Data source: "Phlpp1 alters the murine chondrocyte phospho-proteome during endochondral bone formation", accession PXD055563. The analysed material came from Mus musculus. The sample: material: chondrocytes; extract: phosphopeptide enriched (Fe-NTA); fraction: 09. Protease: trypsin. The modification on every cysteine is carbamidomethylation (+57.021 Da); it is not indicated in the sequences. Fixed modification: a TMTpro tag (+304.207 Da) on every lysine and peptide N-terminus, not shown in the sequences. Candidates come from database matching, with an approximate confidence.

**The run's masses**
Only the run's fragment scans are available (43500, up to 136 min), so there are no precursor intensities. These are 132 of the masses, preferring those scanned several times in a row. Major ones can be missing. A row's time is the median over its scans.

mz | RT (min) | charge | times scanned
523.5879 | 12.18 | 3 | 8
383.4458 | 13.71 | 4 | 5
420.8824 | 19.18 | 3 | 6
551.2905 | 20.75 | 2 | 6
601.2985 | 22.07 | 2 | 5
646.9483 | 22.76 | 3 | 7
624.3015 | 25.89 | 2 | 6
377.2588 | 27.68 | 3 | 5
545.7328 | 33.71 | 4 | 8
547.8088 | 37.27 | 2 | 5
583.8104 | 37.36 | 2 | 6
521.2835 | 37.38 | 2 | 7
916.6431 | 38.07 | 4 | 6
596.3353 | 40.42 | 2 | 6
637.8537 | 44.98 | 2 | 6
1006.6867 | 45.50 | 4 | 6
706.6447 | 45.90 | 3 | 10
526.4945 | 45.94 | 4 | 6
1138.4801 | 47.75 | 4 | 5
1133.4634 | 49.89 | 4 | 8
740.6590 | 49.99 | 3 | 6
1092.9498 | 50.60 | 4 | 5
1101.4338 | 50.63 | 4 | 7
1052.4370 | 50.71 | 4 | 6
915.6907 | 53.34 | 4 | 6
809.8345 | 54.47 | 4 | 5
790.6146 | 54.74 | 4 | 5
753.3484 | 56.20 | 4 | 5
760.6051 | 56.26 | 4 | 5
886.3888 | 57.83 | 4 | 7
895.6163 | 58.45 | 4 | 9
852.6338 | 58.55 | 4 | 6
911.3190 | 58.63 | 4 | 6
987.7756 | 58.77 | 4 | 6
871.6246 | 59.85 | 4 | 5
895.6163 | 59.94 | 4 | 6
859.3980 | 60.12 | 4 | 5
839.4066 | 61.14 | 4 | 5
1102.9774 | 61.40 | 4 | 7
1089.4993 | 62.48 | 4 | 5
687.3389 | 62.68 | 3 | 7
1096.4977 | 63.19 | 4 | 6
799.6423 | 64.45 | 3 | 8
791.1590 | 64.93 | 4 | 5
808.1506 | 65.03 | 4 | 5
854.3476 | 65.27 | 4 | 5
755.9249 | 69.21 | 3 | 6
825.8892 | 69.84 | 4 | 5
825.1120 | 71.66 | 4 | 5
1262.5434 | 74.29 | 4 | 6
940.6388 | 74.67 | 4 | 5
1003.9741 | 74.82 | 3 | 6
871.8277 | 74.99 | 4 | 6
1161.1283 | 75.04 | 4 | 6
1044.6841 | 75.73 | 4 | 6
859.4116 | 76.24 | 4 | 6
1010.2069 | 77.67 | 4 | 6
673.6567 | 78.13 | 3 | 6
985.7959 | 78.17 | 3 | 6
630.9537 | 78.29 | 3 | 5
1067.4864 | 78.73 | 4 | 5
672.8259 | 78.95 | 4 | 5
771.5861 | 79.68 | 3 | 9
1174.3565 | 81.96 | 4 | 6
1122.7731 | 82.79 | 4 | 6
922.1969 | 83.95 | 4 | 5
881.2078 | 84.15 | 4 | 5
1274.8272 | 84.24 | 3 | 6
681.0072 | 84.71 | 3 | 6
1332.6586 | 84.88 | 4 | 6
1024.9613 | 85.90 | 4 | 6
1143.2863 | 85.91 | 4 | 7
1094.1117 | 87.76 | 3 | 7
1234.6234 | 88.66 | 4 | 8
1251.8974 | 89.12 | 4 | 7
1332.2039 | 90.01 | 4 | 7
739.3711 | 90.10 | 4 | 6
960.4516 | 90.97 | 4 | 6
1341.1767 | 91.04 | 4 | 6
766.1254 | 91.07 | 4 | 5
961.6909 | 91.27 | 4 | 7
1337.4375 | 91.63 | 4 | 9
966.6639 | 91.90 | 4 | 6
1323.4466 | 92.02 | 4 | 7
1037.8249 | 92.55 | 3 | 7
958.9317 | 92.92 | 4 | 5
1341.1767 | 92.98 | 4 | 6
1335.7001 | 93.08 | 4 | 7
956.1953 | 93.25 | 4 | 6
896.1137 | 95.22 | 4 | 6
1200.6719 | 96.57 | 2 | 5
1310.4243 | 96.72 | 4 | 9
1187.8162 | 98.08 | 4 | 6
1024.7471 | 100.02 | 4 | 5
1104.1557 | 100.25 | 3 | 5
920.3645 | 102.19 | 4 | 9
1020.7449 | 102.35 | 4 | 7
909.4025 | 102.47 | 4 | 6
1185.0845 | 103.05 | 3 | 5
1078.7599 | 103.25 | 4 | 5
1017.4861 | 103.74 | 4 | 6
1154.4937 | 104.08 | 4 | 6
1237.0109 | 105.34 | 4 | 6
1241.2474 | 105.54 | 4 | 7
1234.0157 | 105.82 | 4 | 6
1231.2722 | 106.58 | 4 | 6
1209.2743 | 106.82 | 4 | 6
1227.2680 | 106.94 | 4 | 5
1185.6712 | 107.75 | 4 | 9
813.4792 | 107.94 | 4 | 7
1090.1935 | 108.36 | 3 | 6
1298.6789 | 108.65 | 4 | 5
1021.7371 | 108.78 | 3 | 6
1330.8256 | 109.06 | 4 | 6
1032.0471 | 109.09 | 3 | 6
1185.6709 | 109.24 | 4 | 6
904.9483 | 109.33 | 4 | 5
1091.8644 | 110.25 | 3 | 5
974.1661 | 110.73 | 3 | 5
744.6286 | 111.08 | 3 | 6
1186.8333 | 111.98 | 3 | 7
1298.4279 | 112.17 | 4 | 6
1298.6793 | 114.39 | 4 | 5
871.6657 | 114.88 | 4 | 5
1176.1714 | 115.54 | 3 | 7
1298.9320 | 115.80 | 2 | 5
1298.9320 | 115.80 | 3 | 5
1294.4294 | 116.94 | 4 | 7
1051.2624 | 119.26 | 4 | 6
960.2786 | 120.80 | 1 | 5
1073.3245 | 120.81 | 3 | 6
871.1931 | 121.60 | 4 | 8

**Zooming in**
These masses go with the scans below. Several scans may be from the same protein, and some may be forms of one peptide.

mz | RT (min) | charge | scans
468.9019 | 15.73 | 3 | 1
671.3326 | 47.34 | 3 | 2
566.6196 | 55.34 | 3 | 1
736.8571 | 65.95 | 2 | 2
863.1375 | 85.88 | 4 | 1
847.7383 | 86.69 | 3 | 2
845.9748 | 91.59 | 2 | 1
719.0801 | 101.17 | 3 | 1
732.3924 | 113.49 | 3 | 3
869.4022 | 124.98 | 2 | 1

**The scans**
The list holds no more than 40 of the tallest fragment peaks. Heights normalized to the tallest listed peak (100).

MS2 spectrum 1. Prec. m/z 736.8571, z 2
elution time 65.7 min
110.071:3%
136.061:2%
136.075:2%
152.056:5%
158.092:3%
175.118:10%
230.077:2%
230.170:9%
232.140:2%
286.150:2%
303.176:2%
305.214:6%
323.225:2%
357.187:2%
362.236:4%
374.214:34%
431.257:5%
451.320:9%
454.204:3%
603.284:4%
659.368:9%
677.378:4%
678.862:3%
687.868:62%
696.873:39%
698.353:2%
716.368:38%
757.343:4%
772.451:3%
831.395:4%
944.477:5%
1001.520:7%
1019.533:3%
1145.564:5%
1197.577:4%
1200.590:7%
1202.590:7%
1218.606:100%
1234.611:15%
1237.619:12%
Candidates: {"GS[Phospho]LDLGGDAAGR": "99%"}
Protein: Heterogeneous nuclear ribonucleoprotein U (Hnrnpu, Q8VEK3)
Fragment ions:
110.071:3% "unknown"
136.061:2% "unknown"
136.075:2% "unknown"
152.056:5% "unknown"
158.092:3% "y1-NH3"
175.118:10% "y1"
230.077:2% "internal GGD"
230.170:9% "unknown"
232.140:2% "y2"
286.150:2% "y3-NH3"
303.176:2% "y3"
305.214:6% "tag ion"
323.225:2% "unknown"
357.187:2% "y4-NH3"
362.236:4% "b1"
374.214:34% "y4"
431.257:5% "b2-H3PO4"
451.320:9% "unknown"
454.204:3% "unknown"
603.284:4% "y7"
659.368:9% "b4-H3PO4"
677.378:4% "unknown"
678.862:3% "unknown"
687.868:62% "precursor-H3PO4++"
696.873:39% "unknown"
698.353:2% "y8-H2O"
716.368:38% "y8"
757.343:4% "b4"
772.451:3% "b5-H3PO4"
831.395:4% "y9"
944.477:5% "y10"
1001.520:7% "b8-H3PO4"
1019.533:3% "unknown"
1145.564:5% "unknown"
1197.577:4% "unknown"
1200.590:7% "unknown"
1202.590:7% "unknown"
1218.606:100% "unknown"
1234.611:15% "unknown"
1237.619:12% "unknown"

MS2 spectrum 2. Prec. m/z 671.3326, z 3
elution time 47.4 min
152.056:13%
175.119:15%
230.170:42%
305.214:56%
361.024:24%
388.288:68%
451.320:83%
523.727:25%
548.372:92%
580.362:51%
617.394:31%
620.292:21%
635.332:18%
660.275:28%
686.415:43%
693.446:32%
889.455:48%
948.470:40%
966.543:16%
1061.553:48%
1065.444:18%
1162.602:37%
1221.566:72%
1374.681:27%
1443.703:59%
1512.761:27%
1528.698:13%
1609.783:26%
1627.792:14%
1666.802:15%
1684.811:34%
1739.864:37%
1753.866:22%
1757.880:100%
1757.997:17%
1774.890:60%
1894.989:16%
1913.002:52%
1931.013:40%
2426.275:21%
Candidates: {"SRSES[Phospho]DASDIEK": "50%", "SRS[Phospho]ESDASDIEK": "25%", "S[Phospho]RSESDASDIEK": "15%"}
Too few site-determining ions to place the modification firmly.
Protein: Centrosomal protein of 89 kDa (Cep89, Q9CZX2)
Fragment ions for the first candidate:
152.056:13% "unknown"
175.119:15% "unknown"
230.170:42% "unknown"
305.214:56% "tag ion"
361.024:24% "unknown"
388.288:68% "unknown"
451.320:83% "y1"
523.727:25% "b6++"
548.372:92% "unknown"
580.362:51% "y2"
617.394:31% "unknown"
620.292:21% "unknown"
635.332:18% "unknown"
660.275:28% "b9++"
686.415:43% "unknown"
693.446:32% "y3"
889.455:48% "unknown"
948.470:40% "b6-H3PO4"
966.543:16% "y6"
1061.553:48% "unknown"
1065.444:18% "unknown"
1162.602:37% "unknown"
1221.566:72% "b9-H3PO4"
1374.681:27% "unknown"
1443.703:59% "unknown"
1512.761:27% "unknown"
1528.698:13% "unknown"
1609.783:26% "unknown"
1627.792:14% "unknown"
1666.802:15% "unknown"
1684.811:34% "unknown"
1739.864:37% "unknown"
1753.866:22% "unknown"
1757.880:100% "unknown"
1757.997:17% "unknown"
1774.890:60% "unknown"
1894.989:16% "unknown"
1913.002:52% "unknown"
1931.013:40% "unknown"
2426.275:21% "unknown"

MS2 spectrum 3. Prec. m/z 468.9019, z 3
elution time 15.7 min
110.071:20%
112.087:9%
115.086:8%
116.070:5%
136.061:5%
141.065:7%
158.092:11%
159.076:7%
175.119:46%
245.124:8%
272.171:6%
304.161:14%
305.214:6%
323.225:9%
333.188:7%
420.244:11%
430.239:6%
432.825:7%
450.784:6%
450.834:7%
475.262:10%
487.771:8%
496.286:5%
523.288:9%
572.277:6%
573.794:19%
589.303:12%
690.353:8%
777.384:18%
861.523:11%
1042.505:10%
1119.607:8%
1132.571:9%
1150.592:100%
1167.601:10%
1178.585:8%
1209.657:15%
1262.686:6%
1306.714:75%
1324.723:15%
Candidates: {"S[Phospho]RSTNAAASR": "95%"}
Protein: Arginine and glutamate-rich protein 1 (Arglu1, Q3UL36)
Fragment ions:
110.071:20% "unknown"
112.087:9% "immonium R-NH3"
115.086:8% "unknown"
116.070:5% "unknown"
136.061:5% "unknown"
141.065:7% "unknown"
158.092:11% "y1-NH3"
159.076:7% "unknown"
175.119:46% "y1"
245.124:8% "y2-NH3"
272.171:6% "unknown"
304.161:14% "unknown"
305.214:6% "tag ion"
323.225:9% "unknown"
333.188:7% "y3"
420.244:11% "unknown"
430.239:6% "unknown"
432.825:7% "unknown"
450.784:6% "unknown"
450.834:7% "unknown"
475.262:10% "y5"
487.771:8% "b7-H3PO4++"
496.286:5% "unknown"
523.288:9% "b8-H3PO4++"
572.277:6% "b8++"
573.794:19% "unknown"
589.303:12% "y6"
690.353:8% "y7"
777.384:18% "y8"
861.523:11% "unknown"
1042.505:10% "unknown"
1119.607:8% "unknown"
1132.571:9% "unknown"
1150.592:100% "unknown"
1167.601:10% "unknown"
1178.585:8% "unknown"
1209.657:15% "unknown"
1262.686:6% "unknown"
1306.714:75% "unknown"
1324.723:15% "unknown"

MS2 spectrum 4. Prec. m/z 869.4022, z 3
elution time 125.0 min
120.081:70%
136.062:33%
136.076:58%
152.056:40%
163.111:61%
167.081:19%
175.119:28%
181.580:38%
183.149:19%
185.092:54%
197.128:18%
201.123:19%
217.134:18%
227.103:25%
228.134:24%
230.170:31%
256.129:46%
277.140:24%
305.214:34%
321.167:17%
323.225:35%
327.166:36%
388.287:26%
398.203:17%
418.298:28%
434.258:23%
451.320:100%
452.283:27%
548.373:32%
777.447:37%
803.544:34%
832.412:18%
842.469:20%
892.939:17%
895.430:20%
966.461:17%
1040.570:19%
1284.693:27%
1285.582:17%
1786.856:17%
Candidates: unassigned

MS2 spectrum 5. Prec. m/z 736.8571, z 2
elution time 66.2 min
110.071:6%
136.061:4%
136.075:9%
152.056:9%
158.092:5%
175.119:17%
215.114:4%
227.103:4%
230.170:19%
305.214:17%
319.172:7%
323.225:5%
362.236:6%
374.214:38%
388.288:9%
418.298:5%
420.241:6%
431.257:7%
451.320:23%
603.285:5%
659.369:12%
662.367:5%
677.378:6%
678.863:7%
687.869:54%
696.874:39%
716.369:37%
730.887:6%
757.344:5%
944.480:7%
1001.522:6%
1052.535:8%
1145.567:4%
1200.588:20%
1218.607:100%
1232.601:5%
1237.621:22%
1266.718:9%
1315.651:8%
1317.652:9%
The same precursor as scan 1 and at about the same time. Shared peaks include scan 1's b1, b4, y1, y4, y7, y8 and y10.
Candidates: {"GS[Phospho]LDLGGDAAGR": "99%"}
Protein: Heterogeneous nuclear ribonucleoprotein U (Hnrnpu, Q8VEK3)
Fragment ions:
110.071:6% "unknown"
136.061:4% "unknown"
136.075:9% "unknown"
152.056:9% "unknown"
158.092:5% "y1-NH3"
175.119:17% "y1"
215.114:4% "y2-NH3"
227.103:4% "unknown"
230.170:19% "unknown"
305.214:17% "tag ion"
319.172:7% "unknown"
323.225:5% "unknown"
362.236:6% "b1"
374.214:38% "y4"
388.288:9% "unknown"
418.298:5% "unknown"
420.241:6% "unknown"
431.257:7% "b2-H3PO4"
451.320:23% "unknown"
603.285:5% "y7"
659.369:12% "b4-H3PO4"
662.367:5% "unknown"
677.378:6% "unknown"
678.863:7% "unknown"
687.869:54% "precursor-H3PO4++"
696.874:39% "unknown"
716.369:37% "y8"
730.887:6% "unknown"
757.344:5% "b4"
944.480:7% "y10"
1001.522:6% "b8-H3PO4"
1052.535:8% "unknown"
1145.567:4% "unknown"
1200.588:20% "unknown"
1218.607:100% "unknown"
1232.601:5% "unknown"
1237.621:22% "unknown"
1266.718:9% "unknown"
1315.651:8% "unknown"
1317.652:9% "unknown"

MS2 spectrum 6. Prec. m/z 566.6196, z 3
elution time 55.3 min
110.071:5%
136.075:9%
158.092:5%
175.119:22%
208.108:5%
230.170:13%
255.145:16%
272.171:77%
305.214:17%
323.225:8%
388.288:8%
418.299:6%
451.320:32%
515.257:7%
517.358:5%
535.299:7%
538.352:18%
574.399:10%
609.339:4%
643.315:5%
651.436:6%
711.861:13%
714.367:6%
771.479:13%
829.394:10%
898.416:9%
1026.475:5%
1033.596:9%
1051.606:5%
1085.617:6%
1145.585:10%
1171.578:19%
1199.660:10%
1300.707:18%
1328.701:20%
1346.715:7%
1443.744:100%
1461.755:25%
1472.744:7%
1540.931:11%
Candidates: {"LRQS[Phospho]WQNEPR": "99%"}
Protein: Centrosomal protein of 89 kDa (Cep89, Q9CZX2)
Fragment ions:
110.071:5% "unknown"
136.075:9% "unknown"
158.092:5% "y1-NH3"
175.119:22% "y1"
208.108:5% "unknown"
230.170:13% "unknown"
255.145:16% "y2-NH3"
272.171:77% "y2"
305.214:17% "tag ion"
323.225:8% "unknown"
388.288:8% "unknown"
418.299:6% "b1"
451.320:32% "unknown"
515.257:7% "y4"
517.358:5% "unknown"
535.299:7% "unknown"
538.352:18% "unknown"
574.399:10% "b2"
609.339:4% "unknown"
643.315:5% "y5"
651.436:6% "unknown"
711.861:13% "unknown"
714.367:6% "unknown"
771.479:13% "b4-H3PO4"
829.394:10% "y6"
898.416:9% "y7-H3PO4"
1026.475:5% "y8-H3PO4"
1033.596:9% "unknown"
1051.606:5% "unknown"
1085.617:6% "b6-H3PO4"
1145.585:10% "unknown"
1171.578:19% "unknown"
1199.660:10% "b7-H3PO4"
1300.707:18% "unknown"
1328.701:20% "b8-H3PO4"
1346.715:7% "unknown"
1443.744:100% "unknown"
1461.755:25% "unknown"
1472.744:7% "unknown"
1540.931:11% "unknown"

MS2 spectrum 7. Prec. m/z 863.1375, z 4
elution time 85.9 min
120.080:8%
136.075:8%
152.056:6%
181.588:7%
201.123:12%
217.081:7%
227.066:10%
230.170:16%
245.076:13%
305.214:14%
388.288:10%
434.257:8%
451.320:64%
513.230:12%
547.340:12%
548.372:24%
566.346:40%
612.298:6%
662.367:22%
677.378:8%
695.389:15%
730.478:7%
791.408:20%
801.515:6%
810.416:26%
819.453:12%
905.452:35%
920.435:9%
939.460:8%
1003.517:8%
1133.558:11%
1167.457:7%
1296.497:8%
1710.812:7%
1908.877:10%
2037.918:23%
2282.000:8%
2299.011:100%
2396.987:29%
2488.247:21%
Candidates: {"ELDENVEYEERES[Phospho]EFDIEDEDK": "99%"}
Protein: Retinoblastoma-binding protein 5 (Rbbp5, Q8BX09)
Fragment ions:
120.080:8% "immonium F"
136.075:8% "immonium Y"
152.056:6% "unknown"
181.588:7% "unknown"
201.123:12% "unknown"
217.081:7% "internal DE-CO"
227.066:10% "internal DE-H2O"
230.170:16% "unknown"
245.076:13% "internal DE"
305.214:14% "tag ion"
388.288:10% "unknown"
434.257:8% "b1"
451.320:64% "y1"
513.230:12% "unknown"
547.340:12% "b2"
548.372:24% "unknown"
566.346:40% "y2"
612.298:6% "unknown"
662.367:22% "b3"
677.378:8% "y3-H2O"
695.389:15% "y3"
730.478:7% "unknown"
791.408:20% "b4"
801.515:6% "unknown"
810.416:26% "y4"
819.453:12% "unknown"
905.452:35% "b5"
920.435:9% "b12++"
939.460:8% "y5"
1003.517:8% "unknown"
1133.558:11% "b7"
1167.457:7% "unknown"
1296.497:8% "unknown"
1710.812:7% "b11"
1908.877:10% "b13-H3PO4"
2037.918:23% "b14-H3PO4"
2282.000:8% "unknown"
2299.011:100% "unknown"
2396.987:29% "unknown"
2488.247:21% "unknown"

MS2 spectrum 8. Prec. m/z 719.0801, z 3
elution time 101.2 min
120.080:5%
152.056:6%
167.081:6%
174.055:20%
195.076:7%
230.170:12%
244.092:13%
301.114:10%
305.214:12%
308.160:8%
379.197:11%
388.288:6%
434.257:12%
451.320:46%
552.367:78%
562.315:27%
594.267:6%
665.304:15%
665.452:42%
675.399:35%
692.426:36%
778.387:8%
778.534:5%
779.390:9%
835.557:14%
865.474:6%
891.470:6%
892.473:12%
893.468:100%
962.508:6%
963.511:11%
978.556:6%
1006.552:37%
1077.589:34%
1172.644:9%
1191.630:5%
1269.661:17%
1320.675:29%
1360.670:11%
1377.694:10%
Candidates: {"EQLW[Dioxidation]LANEGLITK": "90%"}
Protein: Ras GTPase-activating-like protein IQGAP1 (Iqgap1, Q9JKF1)
Fragment ions:
120.080:5% "unknown"
152.056:6% "unknown"
167.081:6% "unknown"
174.055:20% "unknown"
195.076:7% "unknown"
230.170:12% "unknown"
244.092:13% "internal NE"
301.114:10% "internal NEG"
305.214:12% "tag ion"
308.160:8% "unknown"
379.197:11% "unknown"
388.288:6% "unknown"
434.257:12% "b1"
451.320:46% "y1"
552.367:78% "y2"
562.315:27% "b2"
594.267:6% "unknown"
665.304:15% "unknown"
665.452:42% "y3"
675.399:35% "b3"
692.426:36% "unknown"
778.387:8% "unknown"
778.534:5% "y4"
779.390:9% "unknown"
835.557:14% "y5"
865.474:6% "a4"
891.470:6% "unknown"
892.473:12% "unknown"
893.468:100% "b4"
962.508:6% "unknown"
963.511:11% "unknown"
978.556:6% "a5"
1006.552:37% "b5"
1077.589:34% "b6"
1172.644:9% "unknown"
1191.630:5% "b7"
1269.661:17% "unknown"
1320.675:29% "b8"
1360.670:11% "b9-NH3"
1377.694:10% "b9"

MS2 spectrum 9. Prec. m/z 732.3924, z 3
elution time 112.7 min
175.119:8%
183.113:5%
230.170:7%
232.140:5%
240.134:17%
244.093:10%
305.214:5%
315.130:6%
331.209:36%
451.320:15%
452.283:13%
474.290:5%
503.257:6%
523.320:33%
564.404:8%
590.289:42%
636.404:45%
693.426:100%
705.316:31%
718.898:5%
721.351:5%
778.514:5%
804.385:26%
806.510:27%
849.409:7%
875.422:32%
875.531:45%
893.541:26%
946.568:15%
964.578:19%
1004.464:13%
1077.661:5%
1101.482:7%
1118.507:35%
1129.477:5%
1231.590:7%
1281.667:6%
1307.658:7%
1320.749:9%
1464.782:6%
Candidates: {"FALGISAINEAVDSGDVGR": "99%"}
Protein: Ras GTPase-activating-like protein IQGAP1 (Iqgap1, Q9JKF1)
Fragment ions:
175.119:8% "y1"
183.113:5% "unknown"
230.170:7% "unknown"
232.140:5% "y2"
240.134:17% "unknown"
244.093:10% "internal NE"
305.214:5% "tag ion"
315.130:6% "internal NEA"
331.209:36% "y3"
451.320:15% "unknown"
452.283:13% "b1"
474.290:5% "unknown"
503.257:6% "y5"
523.320:33% "b2"
564.404:8% "unknown"
590.289:42% "y6"
636.404:45% "b3"
693.426:100% "b4"
705.316:31% "y7"
718.898:5% "unknown"
721.351:5% "unknown"
778.514:5% "a5"
804.385:26% "y8"
806.510:27% "b5"
849.409:7% "unknown"
875.422:32% "y9"
875.531:45% "b6-H2O"
893.541:26% "b6"
946.568:15% "b7-H2O"
964.578:19% "b7"
1004.464:13% "y10"
1077.661:5% "b8"
1101.482:7% "y11-NH3"
1118.507:35% "y11"
1129.477:5% "unknown"
1231.590:7% "y12"
1281.667:6% "unknown"
1307.658:7% "unknown"
1320.749:9% "b10"
1464.782:6% "unknown"

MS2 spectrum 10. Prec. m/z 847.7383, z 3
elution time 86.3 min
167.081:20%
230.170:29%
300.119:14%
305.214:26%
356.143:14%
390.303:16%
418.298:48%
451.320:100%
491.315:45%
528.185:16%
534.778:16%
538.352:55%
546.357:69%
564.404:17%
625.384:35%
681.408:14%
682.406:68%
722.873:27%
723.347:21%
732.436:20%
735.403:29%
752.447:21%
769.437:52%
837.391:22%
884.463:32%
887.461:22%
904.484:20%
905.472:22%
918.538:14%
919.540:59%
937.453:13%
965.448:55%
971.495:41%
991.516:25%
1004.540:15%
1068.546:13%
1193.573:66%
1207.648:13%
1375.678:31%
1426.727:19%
Candidates: {"LQWDGSSDLS[Phospho]PSDSGSSK": "98%"}
Protein: Isoform 2 of Ataxin-7-like protein 3 (Atxn7l3, A2AWT3-2) (or a close relative)
Fragment ions:
167.081:20% "unknown"
230.170:29% "unknown"
300.119:14% "internal PSD"
305.214:26% "tag ion"
356.143:14% "unknown"
390.303:16% "a1"
418.298:48% "b1"
451.320:100% "y1"
491.315:45% "unknown"
528.185:16% "unknown"
534.778:16% "y8++"
538.352:55% "y2"
546.357:69% "b2"
564.404:17% "unknown"
625.384:35% "y3"
681.408:14% "unknown"
682.406:68% "y4"
722.873:27% "unknown"
723.347:21% "unknown"
732.436:20% "b3"
735.403:29% "unknown"
752.447:21% "unknown"
769.437:52% "y5"
837.391:22% "unknown"
884.463:32% "y6"
887.461:22% "b5-NH3"
904.484:20% "b5"
905.472:22% "unknown"
918.538:14% "unknown"
919.540:59% "unknown"
937.453:13% "unknown"
965.448:55% "unknown"
971.495:41% "y7"
991.516:25% "b6"
1004.540:15% "unknown"
1068.546:13% "y8"
1193.573:66% "b8"
1207.648:13% "unknown"
1375.678:31% "b10-H3PO4"
1426.727:19% "unknown"
Likely also present: SVPM[Oxidation]STVFYPSDGVATEK (3+), giving 491.315 b2; 681.408 y3; 735.403 b4; 752.447 y4; 1207.648 y9

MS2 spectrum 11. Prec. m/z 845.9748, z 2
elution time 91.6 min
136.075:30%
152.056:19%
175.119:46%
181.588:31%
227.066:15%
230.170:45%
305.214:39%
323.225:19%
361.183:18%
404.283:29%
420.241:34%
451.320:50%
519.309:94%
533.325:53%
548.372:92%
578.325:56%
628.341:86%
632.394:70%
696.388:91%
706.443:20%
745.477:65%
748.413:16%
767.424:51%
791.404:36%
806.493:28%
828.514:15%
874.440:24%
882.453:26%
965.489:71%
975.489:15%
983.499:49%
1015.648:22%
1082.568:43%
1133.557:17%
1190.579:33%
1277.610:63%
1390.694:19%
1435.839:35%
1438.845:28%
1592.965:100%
Candidates: {"FGS[Phospho]PVLGTPK": "90%"}
Protein: Zinc finger protein 521 (Znf521, Q6KAS7)
Fragment ions:
136.075:30% "unknown"
152.056:19% "unknown"
175.119:46% "unknown"
181.588:31% "unknown"
227.066:15% "unknown"
230.170:45% "unknown"
305.214:39% "tag ion"
323.225:19% "unknown"
361.183:18% "unknown"
404.283:29% "unknown"
420.241:34% "unknown"
451.320:50% "y1"
519.309:94% "unknown"
533.325:53% "unknown"
548.372:92% "y2"
578.325:56% "b3-H3PO4"
628.341:86% "unknown"
632.394:70% "y3-NH3"
696.388:91% "unknown"
706.443:20% "y4"
745.477:65% "unknown"
748.413:16% "unknown"
767.424:51% "unknown"
791.404:36% "unknown"
806.493:28% "unknown"
828.514:15% "unknown"
874.440:24% "unknown"
882.453:26% "unknown"
965.489:71% "unknown"
975.489:15% "unknown"
983.499:49% "unknown"
1015.648:22% "y7"
1082.568:43% "unknown"
1133.557:17% "unknown"
1190.579:33% "unknown"
1277.610:63% "unknown"
1390.694:19% "unknown"
1435.839:35% "unknown"
1438.845:28% "unknown"
1592.965:100% "unknown"

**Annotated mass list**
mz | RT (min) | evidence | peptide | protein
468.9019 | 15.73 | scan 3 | S[Phospho]RSTNAAASR | Arglu1
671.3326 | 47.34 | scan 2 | SRSES[Phospho]DASDIEK (site uncertain) | Cep89
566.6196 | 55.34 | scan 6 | LRQS[Phospho]WQNEPR | Cep89
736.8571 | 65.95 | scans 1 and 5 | GS[Phospho]LDLGGDAAGR | Hnrnpu
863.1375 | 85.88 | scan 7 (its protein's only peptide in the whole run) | ELDENVEYEERES[Phospho]EFDIEDEDK | Rbbp5 (rests on one peptide)
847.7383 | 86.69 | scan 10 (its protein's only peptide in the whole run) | LQWDGSSDLS[Phospho]PSDSGSSK | Atxn7l3 (or a close relative) (rests on one peptide)
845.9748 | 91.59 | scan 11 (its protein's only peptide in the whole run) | FGS[Phospho]PVLGTPK | Znf521 (rests on one peptide)
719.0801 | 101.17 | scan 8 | EQLW[Dioxidation]LANEGLITK | Iqgap1
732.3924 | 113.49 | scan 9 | FALGISAINEAVDSGDVGR | Iqgap1
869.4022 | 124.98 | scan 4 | no label | -

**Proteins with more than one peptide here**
- Scans 2 and 6: 2 peptides of Centrosomal protein of 89 kDa (Cep89, Q9CZX2). These scans cover residues 75-86 and 101-110 of its 791 residues.
- Scans 8 and 9: 2 peptides of Ras GTPase-activating-like protein IQGAP1 (Iqgap1, Q9JKF1). These scans cover residues 623-641 and 739-751 of its 1657 residues.